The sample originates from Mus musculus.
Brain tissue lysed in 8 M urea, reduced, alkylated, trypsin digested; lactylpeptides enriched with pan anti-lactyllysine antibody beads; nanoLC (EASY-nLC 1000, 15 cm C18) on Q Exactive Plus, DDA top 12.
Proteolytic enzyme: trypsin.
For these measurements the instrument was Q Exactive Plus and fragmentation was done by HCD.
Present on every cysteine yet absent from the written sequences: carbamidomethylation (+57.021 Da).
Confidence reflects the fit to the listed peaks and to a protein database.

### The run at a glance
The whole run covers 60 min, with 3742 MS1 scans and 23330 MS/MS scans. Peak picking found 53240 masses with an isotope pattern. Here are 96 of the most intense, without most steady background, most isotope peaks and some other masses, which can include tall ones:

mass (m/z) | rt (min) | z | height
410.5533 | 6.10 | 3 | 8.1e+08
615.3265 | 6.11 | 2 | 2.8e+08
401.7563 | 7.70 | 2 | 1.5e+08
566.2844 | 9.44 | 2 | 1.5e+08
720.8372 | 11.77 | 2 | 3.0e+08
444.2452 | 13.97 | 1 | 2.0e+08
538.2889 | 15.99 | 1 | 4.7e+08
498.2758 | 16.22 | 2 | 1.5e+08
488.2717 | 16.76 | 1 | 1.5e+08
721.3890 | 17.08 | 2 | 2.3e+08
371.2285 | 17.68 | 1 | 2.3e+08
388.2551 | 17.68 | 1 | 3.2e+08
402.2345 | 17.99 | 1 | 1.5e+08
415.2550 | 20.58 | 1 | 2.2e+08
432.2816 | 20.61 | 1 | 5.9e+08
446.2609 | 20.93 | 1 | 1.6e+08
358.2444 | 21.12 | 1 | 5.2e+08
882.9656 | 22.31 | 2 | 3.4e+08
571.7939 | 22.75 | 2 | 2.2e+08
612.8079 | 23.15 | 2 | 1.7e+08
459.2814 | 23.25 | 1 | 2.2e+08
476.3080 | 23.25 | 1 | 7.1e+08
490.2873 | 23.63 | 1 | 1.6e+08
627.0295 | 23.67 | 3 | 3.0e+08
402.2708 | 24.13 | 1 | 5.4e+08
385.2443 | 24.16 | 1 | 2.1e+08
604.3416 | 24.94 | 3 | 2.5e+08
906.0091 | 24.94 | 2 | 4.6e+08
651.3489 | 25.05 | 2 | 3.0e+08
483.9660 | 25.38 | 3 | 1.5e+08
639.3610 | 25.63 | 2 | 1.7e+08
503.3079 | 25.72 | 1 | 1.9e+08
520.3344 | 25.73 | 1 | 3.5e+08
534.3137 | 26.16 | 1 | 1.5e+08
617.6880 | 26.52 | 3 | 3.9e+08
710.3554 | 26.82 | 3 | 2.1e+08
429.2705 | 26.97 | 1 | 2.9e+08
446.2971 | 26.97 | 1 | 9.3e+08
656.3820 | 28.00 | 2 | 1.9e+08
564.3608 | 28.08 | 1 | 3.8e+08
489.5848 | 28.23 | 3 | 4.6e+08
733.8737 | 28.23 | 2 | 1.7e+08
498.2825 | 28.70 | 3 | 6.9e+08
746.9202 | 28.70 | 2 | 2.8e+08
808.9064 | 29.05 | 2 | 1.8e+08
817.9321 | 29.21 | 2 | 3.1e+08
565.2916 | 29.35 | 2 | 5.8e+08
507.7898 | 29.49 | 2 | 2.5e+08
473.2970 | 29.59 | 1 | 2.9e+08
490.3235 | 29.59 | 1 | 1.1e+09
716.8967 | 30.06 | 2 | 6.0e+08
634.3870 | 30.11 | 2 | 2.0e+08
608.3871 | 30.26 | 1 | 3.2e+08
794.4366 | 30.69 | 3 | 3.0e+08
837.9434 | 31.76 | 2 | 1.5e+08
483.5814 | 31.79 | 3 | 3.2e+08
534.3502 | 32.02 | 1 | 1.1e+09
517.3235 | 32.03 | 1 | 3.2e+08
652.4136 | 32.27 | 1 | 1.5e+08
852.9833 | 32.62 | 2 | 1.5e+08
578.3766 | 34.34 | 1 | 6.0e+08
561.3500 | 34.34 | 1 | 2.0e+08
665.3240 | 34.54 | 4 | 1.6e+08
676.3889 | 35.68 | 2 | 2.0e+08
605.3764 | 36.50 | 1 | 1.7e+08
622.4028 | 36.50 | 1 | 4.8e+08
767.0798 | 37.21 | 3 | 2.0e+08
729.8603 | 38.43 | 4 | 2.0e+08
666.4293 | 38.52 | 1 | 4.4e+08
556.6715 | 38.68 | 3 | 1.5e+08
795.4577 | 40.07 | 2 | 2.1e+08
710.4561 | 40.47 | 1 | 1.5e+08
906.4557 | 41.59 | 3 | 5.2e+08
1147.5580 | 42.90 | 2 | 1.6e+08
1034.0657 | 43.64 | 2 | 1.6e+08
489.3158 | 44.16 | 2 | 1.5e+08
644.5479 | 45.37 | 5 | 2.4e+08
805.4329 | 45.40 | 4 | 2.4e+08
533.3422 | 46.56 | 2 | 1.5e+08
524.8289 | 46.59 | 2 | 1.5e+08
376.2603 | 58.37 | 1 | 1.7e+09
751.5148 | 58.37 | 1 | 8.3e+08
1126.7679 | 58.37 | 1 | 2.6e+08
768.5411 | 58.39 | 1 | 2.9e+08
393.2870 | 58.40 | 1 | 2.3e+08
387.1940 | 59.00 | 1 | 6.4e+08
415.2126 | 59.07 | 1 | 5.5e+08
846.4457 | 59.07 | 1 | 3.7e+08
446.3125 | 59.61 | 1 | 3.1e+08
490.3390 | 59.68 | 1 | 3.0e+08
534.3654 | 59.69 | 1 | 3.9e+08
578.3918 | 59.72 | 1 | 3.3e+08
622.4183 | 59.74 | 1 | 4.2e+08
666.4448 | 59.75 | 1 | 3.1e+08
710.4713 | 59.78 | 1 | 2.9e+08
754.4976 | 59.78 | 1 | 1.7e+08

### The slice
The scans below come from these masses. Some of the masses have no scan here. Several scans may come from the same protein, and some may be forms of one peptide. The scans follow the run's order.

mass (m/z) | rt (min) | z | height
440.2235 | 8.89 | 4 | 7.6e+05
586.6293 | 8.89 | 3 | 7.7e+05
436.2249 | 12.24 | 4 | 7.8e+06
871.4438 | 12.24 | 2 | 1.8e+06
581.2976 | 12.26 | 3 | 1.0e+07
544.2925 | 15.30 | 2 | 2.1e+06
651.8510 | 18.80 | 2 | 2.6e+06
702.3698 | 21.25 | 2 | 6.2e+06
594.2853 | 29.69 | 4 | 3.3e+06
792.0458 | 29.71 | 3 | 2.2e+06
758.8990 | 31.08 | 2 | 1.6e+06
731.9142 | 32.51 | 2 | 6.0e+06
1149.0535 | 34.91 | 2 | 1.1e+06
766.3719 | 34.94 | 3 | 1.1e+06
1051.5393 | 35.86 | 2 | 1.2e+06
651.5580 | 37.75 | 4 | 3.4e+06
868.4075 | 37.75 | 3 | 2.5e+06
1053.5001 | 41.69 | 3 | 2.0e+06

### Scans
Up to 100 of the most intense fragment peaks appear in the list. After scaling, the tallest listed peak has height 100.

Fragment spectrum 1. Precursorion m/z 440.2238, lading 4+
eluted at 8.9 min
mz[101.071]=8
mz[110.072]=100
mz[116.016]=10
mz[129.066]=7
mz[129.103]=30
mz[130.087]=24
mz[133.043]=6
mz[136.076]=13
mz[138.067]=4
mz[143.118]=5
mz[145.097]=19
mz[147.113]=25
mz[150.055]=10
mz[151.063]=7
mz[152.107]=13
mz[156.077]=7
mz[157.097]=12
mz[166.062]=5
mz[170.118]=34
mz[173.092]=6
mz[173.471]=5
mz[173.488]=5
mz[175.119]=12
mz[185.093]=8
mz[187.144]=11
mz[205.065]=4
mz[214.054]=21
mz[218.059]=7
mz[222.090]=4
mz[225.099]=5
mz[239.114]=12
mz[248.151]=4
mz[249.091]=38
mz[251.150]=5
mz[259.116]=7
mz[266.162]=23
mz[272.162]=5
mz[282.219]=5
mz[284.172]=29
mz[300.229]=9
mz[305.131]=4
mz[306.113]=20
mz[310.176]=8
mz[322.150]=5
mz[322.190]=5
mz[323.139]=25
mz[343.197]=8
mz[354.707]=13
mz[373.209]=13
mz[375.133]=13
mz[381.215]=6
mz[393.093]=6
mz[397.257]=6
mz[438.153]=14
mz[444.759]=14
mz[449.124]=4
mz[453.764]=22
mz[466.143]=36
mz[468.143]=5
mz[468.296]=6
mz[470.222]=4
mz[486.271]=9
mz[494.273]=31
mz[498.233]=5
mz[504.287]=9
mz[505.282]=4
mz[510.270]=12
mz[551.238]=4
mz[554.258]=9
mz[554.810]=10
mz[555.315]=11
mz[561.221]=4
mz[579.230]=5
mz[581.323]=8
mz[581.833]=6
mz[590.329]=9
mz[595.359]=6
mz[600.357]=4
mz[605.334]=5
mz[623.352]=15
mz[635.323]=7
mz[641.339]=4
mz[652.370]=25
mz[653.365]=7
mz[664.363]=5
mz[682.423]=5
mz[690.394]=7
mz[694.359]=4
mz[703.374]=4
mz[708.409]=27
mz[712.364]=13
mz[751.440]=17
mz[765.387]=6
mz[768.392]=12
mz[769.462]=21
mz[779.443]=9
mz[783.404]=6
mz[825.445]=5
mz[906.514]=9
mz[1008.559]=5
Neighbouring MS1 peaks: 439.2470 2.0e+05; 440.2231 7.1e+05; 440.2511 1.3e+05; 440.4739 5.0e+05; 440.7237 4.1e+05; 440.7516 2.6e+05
Candidate: TM(ox)GCLATTHSK(hib)AIHK
ID confidence: 90%
Identified fragments: 110.072: imm H, 129.103: y_1-H2O+, 130.087: y_1-NH3+, 133.043: imm C(cam), 147.113: y_1+, 185.093: b_2-CH4SO+, 249.091: b_2+, 266.162: y_2-H2O+, 284.172: y_2+, 306.113: b_3+, 322.190: int AIH, 373.209: int SK(hib)A, 397.257: y_3+, 438.153: a_4+, 444.759: y_7-H2O++, 453.764: y_7++, 466.143: b_4+, 468.296: y_4+, 504.287: y_8++, 510.270: int HSK(hib)A, 554.810: y_9++, 555.315: y_9++ isotope, 561.221: b_5-H2O+, 579.230: b_5+, 581.323: y_10-H2O++, 590.329: y_10++, 682.423: y_5+, 751.440: y_6-H2O+, 769.462: y_6+, 906.514: y_7+

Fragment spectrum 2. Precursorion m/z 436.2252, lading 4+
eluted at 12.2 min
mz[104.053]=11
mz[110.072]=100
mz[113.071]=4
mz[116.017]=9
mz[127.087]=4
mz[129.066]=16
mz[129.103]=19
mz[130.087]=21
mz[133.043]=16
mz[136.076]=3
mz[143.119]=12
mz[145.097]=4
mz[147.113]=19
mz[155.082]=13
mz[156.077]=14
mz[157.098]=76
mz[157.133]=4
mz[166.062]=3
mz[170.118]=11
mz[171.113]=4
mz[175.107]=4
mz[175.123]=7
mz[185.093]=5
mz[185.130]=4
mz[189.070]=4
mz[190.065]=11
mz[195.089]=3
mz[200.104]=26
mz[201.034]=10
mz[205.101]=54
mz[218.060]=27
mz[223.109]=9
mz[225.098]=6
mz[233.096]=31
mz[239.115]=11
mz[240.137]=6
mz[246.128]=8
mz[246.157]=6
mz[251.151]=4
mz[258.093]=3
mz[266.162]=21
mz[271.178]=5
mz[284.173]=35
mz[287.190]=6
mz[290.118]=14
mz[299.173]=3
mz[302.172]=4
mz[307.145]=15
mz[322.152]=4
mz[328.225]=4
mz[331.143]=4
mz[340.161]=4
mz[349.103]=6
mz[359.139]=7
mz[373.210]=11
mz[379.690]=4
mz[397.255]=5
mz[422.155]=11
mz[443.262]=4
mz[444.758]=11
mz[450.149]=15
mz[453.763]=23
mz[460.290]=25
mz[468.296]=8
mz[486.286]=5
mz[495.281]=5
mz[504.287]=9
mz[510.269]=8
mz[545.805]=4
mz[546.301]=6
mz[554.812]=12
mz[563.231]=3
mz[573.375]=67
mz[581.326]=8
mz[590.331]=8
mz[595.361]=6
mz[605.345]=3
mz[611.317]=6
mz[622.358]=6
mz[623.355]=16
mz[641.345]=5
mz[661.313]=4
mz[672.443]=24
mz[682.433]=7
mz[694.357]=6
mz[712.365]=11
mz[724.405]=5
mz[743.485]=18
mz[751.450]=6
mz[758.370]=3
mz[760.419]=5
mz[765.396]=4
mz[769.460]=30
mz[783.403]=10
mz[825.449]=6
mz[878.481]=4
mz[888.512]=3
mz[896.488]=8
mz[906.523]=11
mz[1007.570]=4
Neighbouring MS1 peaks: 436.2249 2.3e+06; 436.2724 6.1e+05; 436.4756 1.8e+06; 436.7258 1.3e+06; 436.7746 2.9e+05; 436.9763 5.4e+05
Compared with scan 1, this peptide measures about 15.99 Da lighter. The peaks in common include scan 1's y_4+, y_5+, y_6+, y_7+, y_7++, y_8++, y_9++ and y_10++. Moved by the same mass: that scan's b_2+ to 233.096, b_3+ to 290.118, b_4+ to 450.149, b_5+ to 563.231.
Candidate: TMGCLATTHSK(hib)AIHK
ID confidence: 90%
Identified fragments: 104.053: imm M, 110.072: imm H, 129.103: y_1-H2O+, 130.087: y_1-NH3+, 133.043: imm C(cam), 147.113: y_1+, 205.101: a_2+, 233.096: b_2+, 266.162: y_2-H2O+, 284.173: y_2+, 290.118: b_3+, 322.152: int TTH-H2O, 331.143: int GCL, 340.161: int TTH, 349.103: int MGC, 373.210: int SK(hib)A, 397.255: y_3+, 422.155: a_4+, 444.758: y_7-H2O++, 450.149: b_4+, 453.763: y_7++, 468.296: y_4+, 495.281: y_8-H2O++, 504.287: y_8++, 510.269: int HSK(hib)A, 545.805: y_9-H2O++, 546.301: y_9-NH3++, 554.812: y_9++, 563.231: b_5+, 581.326: y_10-H2O++, 590.331: y_10++, 682.433: y_5+, 751.450: y_6-H2O+, 769.460: y_6+, 888.512: y_7-H2O+, 906.523: y_7+, 1007.570: y_8+

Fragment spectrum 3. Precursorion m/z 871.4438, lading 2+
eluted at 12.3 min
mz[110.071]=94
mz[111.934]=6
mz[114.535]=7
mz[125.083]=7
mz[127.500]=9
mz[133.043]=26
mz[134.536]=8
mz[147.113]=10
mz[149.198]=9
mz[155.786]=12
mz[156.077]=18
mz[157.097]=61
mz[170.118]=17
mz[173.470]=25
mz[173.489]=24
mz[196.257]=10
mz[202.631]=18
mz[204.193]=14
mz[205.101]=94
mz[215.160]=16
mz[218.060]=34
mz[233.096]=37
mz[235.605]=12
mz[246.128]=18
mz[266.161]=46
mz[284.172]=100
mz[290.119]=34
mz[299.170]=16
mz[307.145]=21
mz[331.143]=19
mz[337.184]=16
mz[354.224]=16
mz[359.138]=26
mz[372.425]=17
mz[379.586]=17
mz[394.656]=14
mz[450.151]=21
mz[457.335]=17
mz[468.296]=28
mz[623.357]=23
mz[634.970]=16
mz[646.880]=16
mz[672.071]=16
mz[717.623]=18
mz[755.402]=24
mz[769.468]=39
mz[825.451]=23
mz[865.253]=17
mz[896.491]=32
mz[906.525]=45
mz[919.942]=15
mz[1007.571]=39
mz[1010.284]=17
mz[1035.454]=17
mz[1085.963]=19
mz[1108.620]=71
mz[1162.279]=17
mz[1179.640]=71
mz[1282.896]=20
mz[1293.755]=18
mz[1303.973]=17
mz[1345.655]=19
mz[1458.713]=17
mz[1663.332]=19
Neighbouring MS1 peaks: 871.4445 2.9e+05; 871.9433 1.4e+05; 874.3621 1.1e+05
The same neutral mass as scan 2, in a different charge state and at about the same time. Recurring here: scan 2's b_3+, b_4+, y_1+, y_2+, y_4+, y_6+, y_7+ and y_8+.
Candidate: TMGCLATTHSK(hib)AIHK
ID confidence: 90%
Identified fragments: 110.071: imm H, 133.043: imm C(cam), 147.113: y_1+, 205.101: a_2+, 218.060: int GC, 233.096: b_2+, 266.161: y_2-H2O+, 284.172: y_2+, 290.119: b_3+, 450.151: b_4+, 468.296: y_4+, 646.880: y_11++, 755.402: y_13++, 769.468: y_6+, 906.525: y_7+, 1007.571: y_8+, 1108.620: y_9+, 1179.640: y_10+, 1345.655: b_12+, 1458.713: b_13+

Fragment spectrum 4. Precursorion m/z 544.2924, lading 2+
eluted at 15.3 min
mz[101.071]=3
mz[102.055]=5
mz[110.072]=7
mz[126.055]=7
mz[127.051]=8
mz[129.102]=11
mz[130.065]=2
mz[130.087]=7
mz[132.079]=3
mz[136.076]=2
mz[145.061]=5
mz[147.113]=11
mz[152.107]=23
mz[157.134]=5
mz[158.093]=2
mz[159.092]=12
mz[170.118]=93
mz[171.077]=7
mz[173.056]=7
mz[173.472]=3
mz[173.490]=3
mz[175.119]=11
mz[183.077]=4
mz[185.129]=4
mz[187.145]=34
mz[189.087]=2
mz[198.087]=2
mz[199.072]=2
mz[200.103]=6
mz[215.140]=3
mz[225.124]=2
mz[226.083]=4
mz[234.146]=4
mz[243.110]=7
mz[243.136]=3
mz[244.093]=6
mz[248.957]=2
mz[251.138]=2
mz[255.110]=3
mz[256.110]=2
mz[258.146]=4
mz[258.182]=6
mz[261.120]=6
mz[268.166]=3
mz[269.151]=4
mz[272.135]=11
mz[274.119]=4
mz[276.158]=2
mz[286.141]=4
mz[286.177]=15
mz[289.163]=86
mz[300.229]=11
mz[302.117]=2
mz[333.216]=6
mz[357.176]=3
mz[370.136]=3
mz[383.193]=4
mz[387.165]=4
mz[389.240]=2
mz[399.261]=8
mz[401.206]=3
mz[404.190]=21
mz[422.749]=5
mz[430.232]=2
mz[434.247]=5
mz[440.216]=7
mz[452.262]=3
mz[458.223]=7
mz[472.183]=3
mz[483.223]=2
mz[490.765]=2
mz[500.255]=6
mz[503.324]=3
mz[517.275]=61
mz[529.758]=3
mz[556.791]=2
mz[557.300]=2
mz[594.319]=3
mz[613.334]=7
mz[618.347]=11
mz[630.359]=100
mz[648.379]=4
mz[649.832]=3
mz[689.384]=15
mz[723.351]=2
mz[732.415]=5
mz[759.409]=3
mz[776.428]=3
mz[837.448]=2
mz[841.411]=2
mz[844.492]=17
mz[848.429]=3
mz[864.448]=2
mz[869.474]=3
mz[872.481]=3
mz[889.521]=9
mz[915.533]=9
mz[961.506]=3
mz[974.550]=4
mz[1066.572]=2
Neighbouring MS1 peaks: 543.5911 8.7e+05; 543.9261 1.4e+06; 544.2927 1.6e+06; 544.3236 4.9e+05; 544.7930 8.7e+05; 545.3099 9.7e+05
Candidate: GDAK(hib)ILDNR
ID confidence: 90%
Identified fragments: 145.061: a_2+, 158.093: y_1-NH3+, 173.056: b_2+, 175.119: y_1+, 226.083: b_3-H2O+, 244.093: b_3+, 258.182: int AK(hib)-CO, 272.135: y_2-NH3+, 286.177: int AK(hib), 289.163: y_2+, 387.165: y_3-NH3+, 399.261: int AK(hib)I, 401.206: int DAK(hib), 404.190: y_3+, 422.749: y_6++, 430.232: a_4+, 440.216: b_4-H2O+, 458.223: b_4+, 517.275: y_4+, 613.334: y_5-NH3+, 630.359: y_5+, 844.492: y_6+, 915.533: y_7+

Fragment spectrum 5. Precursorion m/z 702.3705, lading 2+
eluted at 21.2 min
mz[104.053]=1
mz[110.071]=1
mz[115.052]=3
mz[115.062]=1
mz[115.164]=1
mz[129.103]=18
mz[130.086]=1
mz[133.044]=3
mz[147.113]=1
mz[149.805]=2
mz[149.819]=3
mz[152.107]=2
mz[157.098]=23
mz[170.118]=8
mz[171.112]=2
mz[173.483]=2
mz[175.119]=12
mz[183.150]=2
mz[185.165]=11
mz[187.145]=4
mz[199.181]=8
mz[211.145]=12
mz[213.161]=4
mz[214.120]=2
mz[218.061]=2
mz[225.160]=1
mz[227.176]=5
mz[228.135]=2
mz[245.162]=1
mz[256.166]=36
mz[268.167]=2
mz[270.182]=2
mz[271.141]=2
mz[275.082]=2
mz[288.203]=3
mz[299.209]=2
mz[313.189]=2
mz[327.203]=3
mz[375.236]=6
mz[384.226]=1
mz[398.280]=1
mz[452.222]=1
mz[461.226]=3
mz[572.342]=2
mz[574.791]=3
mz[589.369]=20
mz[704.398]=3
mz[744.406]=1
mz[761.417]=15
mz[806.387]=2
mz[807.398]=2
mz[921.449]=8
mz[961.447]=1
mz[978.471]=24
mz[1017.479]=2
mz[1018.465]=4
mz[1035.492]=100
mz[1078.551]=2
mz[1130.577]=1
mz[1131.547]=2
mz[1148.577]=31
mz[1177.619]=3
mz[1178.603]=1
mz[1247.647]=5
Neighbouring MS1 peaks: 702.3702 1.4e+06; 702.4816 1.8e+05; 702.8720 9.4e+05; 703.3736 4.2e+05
Candidate: GVVLGGCGDK(hib)SIR
ID confidence: 90%
Identified fragments: 115.052: int GG, 129.103: a_2+, 133.044: imm C(cam), 157.098: b_2+, 171.112: int LG, 175.119: y_1+, 185.165: int VL-CO, 213.161: int VL, 218.061: int GC, 228.135: int LGG, 256.166: b_3+, 270.182: int VLG, 275.082: int GGC, 288.203: y_2+, 327.203: int VLGG, 375.236: y_3+, 452.222: y_7-H2O++, 461.226: y_7++, 572.342: y_4-NH3+, 574.791: y_10++, 589.369: y_4+, 704.398: y_5+, 761.417: y_6+, 921.449: y_7+, 961.447: y_8-NH3+, 978.471: y_8+, 1017.479: y_9-H2O+, 1018.465: y_9-NH3+, 1035.492: y_9+, 1131.547: y_10-NH3+, 1148.577: y_10+, 1247.647: y_11+

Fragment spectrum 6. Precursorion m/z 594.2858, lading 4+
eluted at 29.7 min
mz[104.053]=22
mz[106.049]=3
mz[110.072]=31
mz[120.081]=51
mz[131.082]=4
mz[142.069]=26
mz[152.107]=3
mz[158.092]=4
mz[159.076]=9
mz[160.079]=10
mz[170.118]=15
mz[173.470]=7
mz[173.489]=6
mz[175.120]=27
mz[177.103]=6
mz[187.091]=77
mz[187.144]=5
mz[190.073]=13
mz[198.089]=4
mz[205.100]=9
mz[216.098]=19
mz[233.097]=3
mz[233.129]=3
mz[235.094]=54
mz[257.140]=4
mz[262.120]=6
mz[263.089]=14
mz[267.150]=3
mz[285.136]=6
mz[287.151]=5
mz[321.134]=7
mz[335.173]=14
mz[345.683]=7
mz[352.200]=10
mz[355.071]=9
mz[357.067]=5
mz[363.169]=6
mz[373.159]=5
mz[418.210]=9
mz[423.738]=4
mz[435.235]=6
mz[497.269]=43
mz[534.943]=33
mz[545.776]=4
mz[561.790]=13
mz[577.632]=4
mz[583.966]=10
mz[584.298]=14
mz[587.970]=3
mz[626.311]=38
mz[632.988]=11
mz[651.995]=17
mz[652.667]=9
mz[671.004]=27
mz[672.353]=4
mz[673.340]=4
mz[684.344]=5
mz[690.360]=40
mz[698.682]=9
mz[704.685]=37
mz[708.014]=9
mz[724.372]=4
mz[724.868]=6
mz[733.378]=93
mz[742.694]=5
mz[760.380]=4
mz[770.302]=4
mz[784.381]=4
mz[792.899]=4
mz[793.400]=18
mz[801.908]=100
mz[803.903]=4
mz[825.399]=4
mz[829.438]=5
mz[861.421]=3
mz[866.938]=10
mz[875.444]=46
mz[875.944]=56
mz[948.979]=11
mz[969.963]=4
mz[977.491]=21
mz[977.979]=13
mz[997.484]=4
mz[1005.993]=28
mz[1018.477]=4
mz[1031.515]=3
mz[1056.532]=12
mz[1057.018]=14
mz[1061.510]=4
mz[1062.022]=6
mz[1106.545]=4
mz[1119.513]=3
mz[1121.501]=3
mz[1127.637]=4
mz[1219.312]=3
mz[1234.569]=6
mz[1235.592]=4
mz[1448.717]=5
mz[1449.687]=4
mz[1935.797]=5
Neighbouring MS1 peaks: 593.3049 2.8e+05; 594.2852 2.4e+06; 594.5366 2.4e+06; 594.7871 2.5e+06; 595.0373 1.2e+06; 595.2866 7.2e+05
Candidate: MMTGGFFHK(hib)EEFRPSAPYR
ID confidence: 90%
Identified fragments: 104.053: imm M, 110.072: imm H, 120.081: imm F, 131.082: int TG-CO, 158.092: y_1-NH3+, 159.076: int TG, 175.120: y_1+, 198.089: int TGG-H2O, 205.100: int MT-CO, 216.098: int TGG, 233.097: int MT, 235.094: a_2+, 257.140: int FH-CO, 262.120: int GGF, 263.089: b_2+, 285.136: int FH, 345.683: y_6++, 352.200: int HK(hib), 363.169: int TGGF, 418.210: y_3-NH3+, 423.738: y_7++, 435.235: y_3+, 497.269: y_8++, 534.943: y_12+++, 561.790: y_9++, 583.966: y_13+++, 584.298: y_13+++ isotope, 626.311: y_10++, 632.988: y_14+++, 651.995: y_15+++, 671.004: y_16+++, 672.353: y_6-H2O+, 673.340: y_6-NH3+, 690.360: y_6+, 704.685: y_17+++, 724.372: y_11-H2O++, 724.868: y_11-NH3++, 733.378: y_11++, 792.899: y_12-H2O++, 793.400: y_12-NH3++, 801.908: y_12++, 829.438: y_7-NH3+, 866.938: y_13-NH3++, 875.444: y_13++, 875.944: y_13++ isotope, 948.979: y_14++, 977.491: y_15++, 997.484: y_16-NH3++, 1005.993: y_16++, 1056.532: y_17++, 1448.717: y_11-NH3+

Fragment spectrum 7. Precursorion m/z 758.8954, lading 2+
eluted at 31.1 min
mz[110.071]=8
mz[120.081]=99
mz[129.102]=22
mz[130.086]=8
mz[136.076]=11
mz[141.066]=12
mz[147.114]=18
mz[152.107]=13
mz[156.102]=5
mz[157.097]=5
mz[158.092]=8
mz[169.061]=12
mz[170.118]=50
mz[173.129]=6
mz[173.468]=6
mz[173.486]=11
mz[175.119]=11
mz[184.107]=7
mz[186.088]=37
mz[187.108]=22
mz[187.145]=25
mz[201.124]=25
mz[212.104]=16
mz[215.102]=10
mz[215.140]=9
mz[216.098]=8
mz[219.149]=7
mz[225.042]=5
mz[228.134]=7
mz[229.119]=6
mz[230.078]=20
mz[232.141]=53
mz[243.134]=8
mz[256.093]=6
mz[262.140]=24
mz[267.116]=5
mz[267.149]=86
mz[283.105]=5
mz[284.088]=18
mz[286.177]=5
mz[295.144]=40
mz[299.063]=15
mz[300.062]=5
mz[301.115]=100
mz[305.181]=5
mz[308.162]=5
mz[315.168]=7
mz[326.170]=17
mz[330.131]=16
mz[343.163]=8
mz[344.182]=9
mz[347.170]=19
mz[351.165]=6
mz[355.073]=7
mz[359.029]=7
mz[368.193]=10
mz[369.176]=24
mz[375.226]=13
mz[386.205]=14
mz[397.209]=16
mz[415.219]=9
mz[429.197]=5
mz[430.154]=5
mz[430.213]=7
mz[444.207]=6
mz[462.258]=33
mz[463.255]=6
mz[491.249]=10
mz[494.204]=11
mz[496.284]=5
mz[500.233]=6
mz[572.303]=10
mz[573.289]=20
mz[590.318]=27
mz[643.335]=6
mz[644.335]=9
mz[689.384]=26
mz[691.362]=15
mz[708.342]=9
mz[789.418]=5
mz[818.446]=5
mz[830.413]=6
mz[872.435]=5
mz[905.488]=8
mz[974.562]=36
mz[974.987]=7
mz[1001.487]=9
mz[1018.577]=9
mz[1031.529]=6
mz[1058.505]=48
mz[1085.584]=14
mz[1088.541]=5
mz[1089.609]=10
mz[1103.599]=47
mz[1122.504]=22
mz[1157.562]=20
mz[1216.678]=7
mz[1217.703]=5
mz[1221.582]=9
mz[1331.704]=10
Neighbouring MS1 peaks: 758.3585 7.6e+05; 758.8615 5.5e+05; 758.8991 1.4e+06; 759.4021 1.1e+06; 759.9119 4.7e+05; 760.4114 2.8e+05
Candidate: ANDIEK(hib)AVQSLDK
ID confidence: 90%
Identified fragments: 129.102: y_1-H2O+, 130.086: y_1-NH3+, 147.114: y_1+, 158.092: a_2+, 169.061: b_2-NH3+, 186.088: b_2+, 262.140: y_2+, 283.105: b_3-H2O+, 284.088: b_3-NH3+, 301.115: b_3+, 315.168: int VQS, 343.163: int NDI, 375.226: y_3+, 386.205: int AVQS, 397.209: int EK(hib)A-H2O, 415.219: int EK(hib)A, 462.258: y_4+, 572.303: y_5-H2O+, 573.289: y_5-NH3+, 590.318: y_5+, 689.384: y_6+, 974.562: y_8+, 1085.584: y_9-H2O+, 1103.599: y_9+, 1216.678: y_10+, 1331.704: y_11+

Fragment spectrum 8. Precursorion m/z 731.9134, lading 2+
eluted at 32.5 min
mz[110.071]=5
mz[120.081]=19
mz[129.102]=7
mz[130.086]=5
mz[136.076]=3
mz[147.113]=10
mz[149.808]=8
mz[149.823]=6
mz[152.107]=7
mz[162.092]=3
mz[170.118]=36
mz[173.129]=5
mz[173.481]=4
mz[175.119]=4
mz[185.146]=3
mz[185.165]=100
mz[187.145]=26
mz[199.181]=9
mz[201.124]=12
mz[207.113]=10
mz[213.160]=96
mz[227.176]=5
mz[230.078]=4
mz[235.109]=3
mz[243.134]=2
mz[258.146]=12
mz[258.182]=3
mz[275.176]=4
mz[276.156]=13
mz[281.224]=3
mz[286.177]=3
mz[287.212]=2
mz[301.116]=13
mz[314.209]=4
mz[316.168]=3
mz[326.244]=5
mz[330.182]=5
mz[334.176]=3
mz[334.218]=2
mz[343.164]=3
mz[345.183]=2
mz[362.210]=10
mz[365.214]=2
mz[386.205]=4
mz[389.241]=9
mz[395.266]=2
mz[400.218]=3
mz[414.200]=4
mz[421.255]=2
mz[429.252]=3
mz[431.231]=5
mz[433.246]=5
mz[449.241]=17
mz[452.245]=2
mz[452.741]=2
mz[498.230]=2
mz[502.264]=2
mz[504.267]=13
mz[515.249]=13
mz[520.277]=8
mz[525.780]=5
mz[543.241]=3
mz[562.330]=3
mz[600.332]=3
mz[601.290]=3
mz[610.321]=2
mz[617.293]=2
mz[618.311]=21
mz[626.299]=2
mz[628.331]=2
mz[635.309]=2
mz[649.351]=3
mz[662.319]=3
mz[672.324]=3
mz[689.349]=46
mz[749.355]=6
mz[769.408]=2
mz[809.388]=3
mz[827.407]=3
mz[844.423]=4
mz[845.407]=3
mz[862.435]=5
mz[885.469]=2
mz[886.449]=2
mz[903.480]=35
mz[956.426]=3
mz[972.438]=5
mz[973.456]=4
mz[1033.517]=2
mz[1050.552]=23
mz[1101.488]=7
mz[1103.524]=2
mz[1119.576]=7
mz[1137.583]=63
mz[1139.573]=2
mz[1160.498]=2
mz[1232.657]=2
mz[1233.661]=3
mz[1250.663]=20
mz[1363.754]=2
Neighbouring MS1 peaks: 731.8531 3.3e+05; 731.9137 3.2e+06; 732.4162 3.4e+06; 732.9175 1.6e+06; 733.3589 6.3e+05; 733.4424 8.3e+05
Candidate: VLISFK(hib)ANDIEK
ID confidence: 90%
Identified fragments: 120.081: imm F, 129.102: y_1-H2O+, 130.086: y_1-NH3+, 147.113: y_1+, 173.129: int IS-CO, 185.165: a_2+, 199.181: int LI-CO, 201.124: int IS, 207.113: int SF-CO, 213.160: b_2+, 227.176: int LI, 230.078: int ND, 235.109: int SF, 243.134: int IE, 258.146: y_2-H2O+, 258.182: int K(hib)A-CO, 276.156: y_2+, 286.177: int K(hib)A, 301.116: int AND, 314.209: int LIS, 326.244: b_3+, 343.164: int NDI, 345.183: y_6++, 362.210: int FK(hib), 389.241: y_3+, 395.266: b_4-H2O+, 400.218: int K(hib)AN, 414.200: int ANDI, 431.231: int SFK(hib)-H2O, 433.246: int FK(hib)A, 449.241: int SFK(hib), 452.245: y_7++, 504.267: y_4+, 515.249: int K(hib)AND, 520.277: int SFK(hib)A, 525.780: y_8++, 562.330: int ISFK(hib), 601.290: y_5-NH3+, 618.311: y_5+, 672.324: y_6-NH3+, 689.349: y_6+, 885.469: y_7-H2O+, 886.449: y_7-NH3+, 903.480: y_7+, 1033.517: y_8-NH3+, 1050.552: y_8+, 1119.576: y_9-H2O+, 1137.583: y_9+, 1232.657: y_10-H2O+, 1233.661: y_10-H2O+ isotope, 1250.663: y_10+, 1363.754: y_11+

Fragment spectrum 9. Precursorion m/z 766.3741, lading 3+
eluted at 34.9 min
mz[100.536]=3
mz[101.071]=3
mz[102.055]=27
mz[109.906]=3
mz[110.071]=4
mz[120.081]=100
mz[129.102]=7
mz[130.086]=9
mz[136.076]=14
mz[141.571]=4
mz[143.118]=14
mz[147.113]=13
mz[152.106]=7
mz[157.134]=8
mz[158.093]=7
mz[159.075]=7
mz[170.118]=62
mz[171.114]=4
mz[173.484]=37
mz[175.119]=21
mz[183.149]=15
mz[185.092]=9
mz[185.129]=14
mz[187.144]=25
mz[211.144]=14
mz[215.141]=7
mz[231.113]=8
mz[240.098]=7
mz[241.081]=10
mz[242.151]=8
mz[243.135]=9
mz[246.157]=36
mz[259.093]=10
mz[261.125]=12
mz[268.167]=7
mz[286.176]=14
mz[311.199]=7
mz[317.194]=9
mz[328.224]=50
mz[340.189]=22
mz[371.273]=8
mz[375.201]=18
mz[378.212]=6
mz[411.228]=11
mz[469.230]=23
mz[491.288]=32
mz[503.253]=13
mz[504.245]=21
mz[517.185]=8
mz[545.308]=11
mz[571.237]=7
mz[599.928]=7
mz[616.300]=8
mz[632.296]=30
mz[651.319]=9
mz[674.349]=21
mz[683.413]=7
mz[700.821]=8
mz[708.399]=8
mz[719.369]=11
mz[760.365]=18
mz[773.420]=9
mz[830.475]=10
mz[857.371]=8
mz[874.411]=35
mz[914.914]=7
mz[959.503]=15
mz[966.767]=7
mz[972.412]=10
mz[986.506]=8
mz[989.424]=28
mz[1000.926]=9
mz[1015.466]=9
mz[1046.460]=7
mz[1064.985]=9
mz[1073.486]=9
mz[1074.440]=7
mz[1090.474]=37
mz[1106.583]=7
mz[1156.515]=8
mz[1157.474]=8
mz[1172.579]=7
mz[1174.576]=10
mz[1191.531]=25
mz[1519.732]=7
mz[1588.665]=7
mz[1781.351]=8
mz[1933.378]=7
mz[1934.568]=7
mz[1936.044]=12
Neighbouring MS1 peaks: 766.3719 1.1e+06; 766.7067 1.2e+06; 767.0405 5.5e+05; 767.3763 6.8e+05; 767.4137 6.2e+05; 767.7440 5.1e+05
Candidate: LK(hib)YPLEEFTTDNQQEEAR
ID confidence: 90%
Identified fragments: 101.071: imm Q, 102.055: imm E, 120.081: imm F, 136.076: imm Y, 158.093: y_1-NH3+, 175.119: y_1+, 183.149: int PL-CO, 211.144: int PL, 215.141: int LE-CO, 241.081: int EE-H2O, 243.135: int LE, 246.157: y_2+, 259.093: int EE, 261.125: int YP, 311.199: b_2-NH3+, 328.224: b_2+, 340.189: int PLE, 375.201: y_3+, 469.230: int PLEE, 491.288: b_3+, 503.253: int YPLE, 504.245: y_4+, 616.300: int PLEEF, 632.296: y_5+, 683.413: b_5-H2O+, 760.365: y_6+, 830.475: b_6+, 857.371: y_7-NH3+, 874.411: y_7+, 959.503: b_7+, 972.412: y_8-NH3+, 989.424: y_8+, 1090.474: y_9+, 1106.583: b_8+, 1191.531: y_10+, 1519.732: b_12-H2O+

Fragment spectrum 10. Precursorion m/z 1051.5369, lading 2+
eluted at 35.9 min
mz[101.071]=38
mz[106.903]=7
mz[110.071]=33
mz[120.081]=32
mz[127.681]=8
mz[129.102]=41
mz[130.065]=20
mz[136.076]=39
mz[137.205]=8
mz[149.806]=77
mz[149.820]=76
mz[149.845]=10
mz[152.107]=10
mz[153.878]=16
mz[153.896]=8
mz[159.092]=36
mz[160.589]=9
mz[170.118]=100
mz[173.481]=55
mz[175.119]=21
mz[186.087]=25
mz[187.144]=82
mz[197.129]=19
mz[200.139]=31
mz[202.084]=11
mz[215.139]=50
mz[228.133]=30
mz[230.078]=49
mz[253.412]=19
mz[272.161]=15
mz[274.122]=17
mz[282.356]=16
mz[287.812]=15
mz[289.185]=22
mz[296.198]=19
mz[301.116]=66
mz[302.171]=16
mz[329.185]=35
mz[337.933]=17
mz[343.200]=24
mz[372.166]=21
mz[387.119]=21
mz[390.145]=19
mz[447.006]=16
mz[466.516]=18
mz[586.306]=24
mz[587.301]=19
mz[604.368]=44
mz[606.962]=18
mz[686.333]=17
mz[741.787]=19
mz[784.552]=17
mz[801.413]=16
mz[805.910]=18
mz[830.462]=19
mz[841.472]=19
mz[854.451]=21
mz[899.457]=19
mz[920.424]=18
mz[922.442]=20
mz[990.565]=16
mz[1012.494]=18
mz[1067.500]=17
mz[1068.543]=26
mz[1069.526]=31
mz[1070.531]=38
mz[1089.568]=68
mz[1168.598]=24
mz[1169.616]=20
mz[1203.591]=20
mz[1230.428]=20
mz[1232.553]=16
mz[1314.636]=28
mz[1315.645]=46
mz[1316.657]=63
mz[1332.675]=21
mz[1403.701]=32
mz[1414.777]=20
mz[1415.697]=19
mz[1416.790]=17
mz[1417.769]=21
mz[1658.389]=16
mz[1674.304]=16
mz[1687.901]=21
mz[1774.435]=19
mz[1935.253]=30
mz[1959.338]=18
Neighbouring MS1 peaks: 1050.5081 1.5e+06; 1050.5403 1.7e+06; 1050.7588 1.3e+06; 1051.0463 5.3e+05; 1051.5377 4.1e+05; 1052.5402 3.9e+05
Candidate: TLGQWIAENPDCLGSK(hib)VK
ID confidence: 25%
Could also be: TLGQWIAENPDCLGSKVK(hib) (confidence 15%)
Identified fragments under the best match: 101.071: imm Q, 129.102: y_1-H2O+, 159.092: imm W, 187.144: a_2+, 197.129: b_2-H2O+, 215.139: b_2+, 272.161: b_3+, 372.166: int GQW, 586.306: b_5+, 604.368: y_5+, 899.457: b_8+, 920.424: b_16-NH3++, 1089.568: y_9+, 1203.591: y_10+, 1314.636: y_11-H2O+, 1315.645: y_11-NH3+, 1316.657: y_11-NH3+ isotope, 1403.701: y_12+

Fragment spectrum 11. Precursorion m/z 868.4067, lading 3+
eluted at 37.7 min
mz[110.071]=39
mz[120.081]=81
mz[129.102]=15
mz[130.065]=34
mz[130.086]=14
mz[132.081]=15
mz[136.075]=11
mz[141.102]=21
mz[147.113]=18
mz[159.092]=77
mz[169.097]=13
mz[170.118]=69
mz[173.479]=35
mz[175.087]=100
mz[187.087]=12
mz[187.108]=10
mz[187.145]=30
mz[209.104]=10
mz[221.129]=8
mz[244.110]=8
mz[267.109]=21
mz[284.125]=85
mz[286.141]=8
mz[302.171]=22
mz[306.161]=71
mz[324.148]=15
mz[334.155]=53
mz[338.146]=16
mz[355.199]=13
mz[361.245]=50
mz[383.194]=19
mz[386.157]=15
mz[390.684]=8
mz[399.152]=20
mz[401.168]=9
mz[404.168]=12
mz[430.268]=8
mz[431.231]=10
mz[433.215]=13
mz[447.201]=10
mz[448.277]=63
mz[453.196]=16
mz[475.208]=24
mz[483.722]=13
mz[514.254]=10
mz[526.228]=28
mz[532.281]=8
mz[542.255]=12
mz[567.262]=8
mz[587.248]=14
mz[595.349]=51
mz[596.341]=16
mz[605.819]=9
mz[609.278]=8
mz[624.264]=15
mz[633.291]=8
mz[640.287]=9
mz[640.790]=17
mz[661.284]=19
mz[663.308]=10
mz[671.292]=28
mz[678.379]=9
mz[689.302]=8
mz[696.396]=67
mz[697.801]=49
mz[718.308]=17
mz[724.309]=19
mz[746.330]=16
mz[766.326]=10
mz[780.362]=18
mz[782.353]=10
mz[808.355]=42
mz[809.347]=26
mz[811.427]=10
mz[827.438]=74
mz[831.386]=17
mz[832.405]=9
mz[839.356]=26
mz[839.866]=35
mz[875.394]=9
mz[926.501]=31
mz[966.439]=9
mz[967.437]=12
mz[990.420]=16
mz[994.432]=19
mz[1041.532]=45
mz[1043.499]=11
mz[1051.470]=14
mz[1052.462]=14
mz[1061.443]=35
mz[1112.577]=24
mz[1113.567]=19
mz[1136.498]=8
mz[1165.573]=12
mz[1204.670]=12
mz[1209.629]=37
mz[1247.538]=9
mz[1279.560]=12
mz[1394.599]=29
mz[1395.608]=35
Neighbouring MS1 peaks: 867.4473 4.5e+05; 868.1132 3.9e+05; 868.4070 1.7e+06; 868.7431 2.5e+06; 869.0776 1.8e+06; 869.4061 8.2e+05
Candidate: FWAHEHWGLDDPADVMTFSK(hib)K
ID confidence: 90%
Identified fragments: 110.071: imm H, 120.081: imm F, 129.102: y_1-H2O+, 130.086: y_1-NH3+, 141.102: int PA-CO, 147.113: y_1+, 159.092: imm W, 169.097: int PA, 209.104: int AH, 244.110: int WG, 267.109: int HE, 284.125: int DPA, 286.141: int GLD, 302.171: int SK(hib), 306.161: a_2+, 324.148: int HW, 334.155: b_2+, 338.146: int AHE, 361.245: y_2+, 383.194: int PADV, 386.157: int HEH-H2O, 399.152: int DDPA, 401.168: int GLDD, 404.168: int HEH, 430.268: y_3-H2O+, 448.277: y_3+, 475.208: int AHEH, 514.254: a_4+, 526.228: b_8++, 542.255: b_4+, 595.349: y_4+, 640.287: b_10++, 671.292: b_5+, 678.379: y_5-H2O+, 696.396: y_5+, 697.801: b_11++, 746.330: b_12++, 780.362: a_6+, 808.355: b_6+, 827.438: y_6+, 839.356: b_14++, 926.501: y_7+, 966.439: a_7+, 994.432: b_7+, 1041.532: y_8+, 1051.470: b_8+, 1112.577: y_9+, 1209.629: y_10+, 1279.560: b_10+, 1394.599: b_11+, 1395.608: b_11+ isotope

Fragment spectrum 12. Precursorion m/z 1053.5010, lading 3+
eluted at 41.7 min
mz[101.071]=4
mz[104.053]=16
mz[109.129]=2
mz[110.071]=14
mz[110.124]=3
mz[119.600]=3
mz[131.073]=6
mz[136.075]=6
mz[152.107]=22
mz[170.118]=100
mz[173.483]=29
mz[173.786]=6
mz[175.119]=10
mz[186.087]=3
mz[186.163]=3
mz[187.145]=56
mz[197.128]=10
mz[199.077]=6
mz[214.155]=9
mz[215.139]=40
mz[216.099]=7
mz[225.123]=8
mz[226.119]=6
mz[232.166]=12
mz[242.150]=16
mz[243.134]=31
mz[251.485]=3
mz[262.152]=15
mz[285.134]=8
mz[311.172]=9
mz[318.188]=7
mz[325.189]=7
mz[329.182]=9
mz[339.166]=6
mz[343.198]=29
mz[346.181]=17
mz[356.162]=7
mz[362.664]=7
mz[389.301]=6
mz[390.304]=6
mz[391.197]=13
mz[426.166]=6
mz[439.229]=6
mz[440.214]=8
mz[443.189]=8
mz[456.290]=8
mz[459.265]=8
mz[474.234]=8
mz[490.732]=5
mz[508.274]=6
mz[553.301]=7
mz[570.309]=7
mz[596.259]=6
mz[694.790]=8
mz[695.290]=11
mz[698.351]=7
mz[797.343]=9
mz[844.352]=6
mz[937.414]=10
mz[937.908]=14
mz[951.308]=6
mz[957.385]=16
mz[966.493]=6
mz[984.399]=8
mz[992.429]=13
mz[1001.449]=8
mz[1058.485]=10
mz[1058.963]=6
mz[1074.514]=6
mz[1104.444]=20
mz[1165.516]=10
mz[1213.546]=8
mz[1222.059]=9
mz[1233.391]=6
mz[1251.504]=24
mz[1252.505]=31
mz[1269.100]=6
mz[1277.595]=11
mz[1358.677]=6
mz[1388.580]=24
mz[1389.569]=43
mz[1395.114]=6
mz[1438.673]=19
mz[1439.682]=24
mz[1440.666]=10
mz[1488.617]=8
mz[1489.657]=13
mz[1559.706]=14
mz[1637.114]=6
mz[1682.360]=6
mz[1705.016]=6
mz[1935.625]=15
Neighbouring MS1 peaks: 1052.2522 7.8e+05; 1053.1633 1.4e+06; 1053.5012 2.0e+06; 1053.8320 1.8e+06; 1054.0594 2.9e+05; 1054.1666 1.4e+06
Candidate: ELMK(hib)QLN(deam)TIQNAEAVHFFCNYEESR
ID confidence: 15%
Could also be: ELMK(hib)QLNTIQN(deam)AEAVHFFCNYEESR (confidence 10%); ELMK(hib)QLNTIQNAEAVHFFCNYEESR at M+1 (confidence 10%)
Identified fragments under the best match: 101.071: imm Q, 104.053: imm M, 110.071: imm H, 136.075: imm Y, 175.119: y_1+, 215.139: a_2+, 225.123: b_2-H2O+, 243.134: b_2+, 262.152: y_2+, 325.189: int TIQ-H2O, 343.198: int TIQ, 346.181: a_3+, 356.162: b_3-H2O+, 391.197: y_3+, 443.189: int QNAE, 459.265: int LMK(hib), 694.790: y_10++, 695.290: y_10++ isotope, 698.351: b_5-H2O+, 797.343: y_6+, 844.352: y_13++, 957.385: y_7+, 992.429: y_16-NH3++, 1104.444: y_8+, 1165.516: y_19++, 1213.546: y_20-NH3++, 1222.059: y_20++, 1251.504: y_9+, 1252.505: y_9+ isotope, 1388.580: y_10+, 1440.666: b_23-NH3++

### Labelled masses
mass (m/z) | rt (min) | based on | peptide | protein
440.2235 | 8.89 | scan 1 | TM(ox)GCLATTHSK(hib)AIHK | Abat
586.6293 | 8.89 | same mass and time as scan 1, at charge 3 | TM(ox)GCLATTHSK(hib)AIHK | Abat
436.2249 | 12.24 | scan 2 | TMGCLATTHSK(hib)AIHK | Abat
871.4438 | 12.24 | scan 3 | TMGCLATTHSK(hib)AIHK | Abat
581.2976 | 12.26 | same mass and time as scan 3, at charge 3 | TMGCLATTHSK(hib)AIHK | Abat
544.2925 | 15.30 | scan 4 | GDAK(hib)ILDNR | Mpi
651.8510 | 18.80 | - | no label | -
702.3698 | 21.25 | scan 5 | GVVLGGCGDK(hib)SIR | Abat
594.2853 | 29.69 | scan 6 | MMTGGFFHK(hib)EEFRPSAPYR | Abat
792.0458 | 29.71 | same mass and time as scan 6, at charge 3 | MMTGGFFHK(hib)EEFRPSAPYR | Abat
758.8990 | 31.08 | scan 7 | ANDIEK(hib)AVQSLDK | Arpc5
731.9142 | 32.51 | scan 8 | VLISFK(hib)ANDIEK | Arpc5
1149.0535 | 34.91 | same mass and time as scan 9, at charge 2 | LK(hib)YPLEEFTTDNQQEEAR | Abat
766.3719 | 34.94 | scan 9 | LK(hib)YPLEEFTTDNQQEEAR | Abat
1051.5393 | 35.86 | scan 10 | TLGQWIAENPDCLGSK(hib)VK (only a guess) | Mpi, if the peptide is right
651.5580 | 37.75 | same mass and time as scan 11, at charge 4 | FWAHEHWGLDDPADVMTFSK(hib)K | Abat
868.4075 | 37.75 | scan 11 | FWAHEHWGLDDPADVMTFSK(hib)K | Abat
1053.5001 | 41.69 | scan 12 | ELMK(hib)QLN(deam)TIQNAEAVHFFCNYEESR (only a guess) | Abat, if the peptide is right

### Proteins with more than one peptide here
- Scans 1, 2, 3, 5, 6, 9 and 11: 5 peptides of 4-aminobutyrate aminotransferase, mitochondrial (Abat, P61922). These scans cover residues 221-235, 251-268, 338-377 and 461-473 of its 500 residues. Scan 12 may belong here too.
- Scans 7 and 8: 2 peptides of Actin-related protein 2/3 complex subunit 5 (Arpc5, Q9CPW4). These scans cover residues 82-100 of its 151 residues.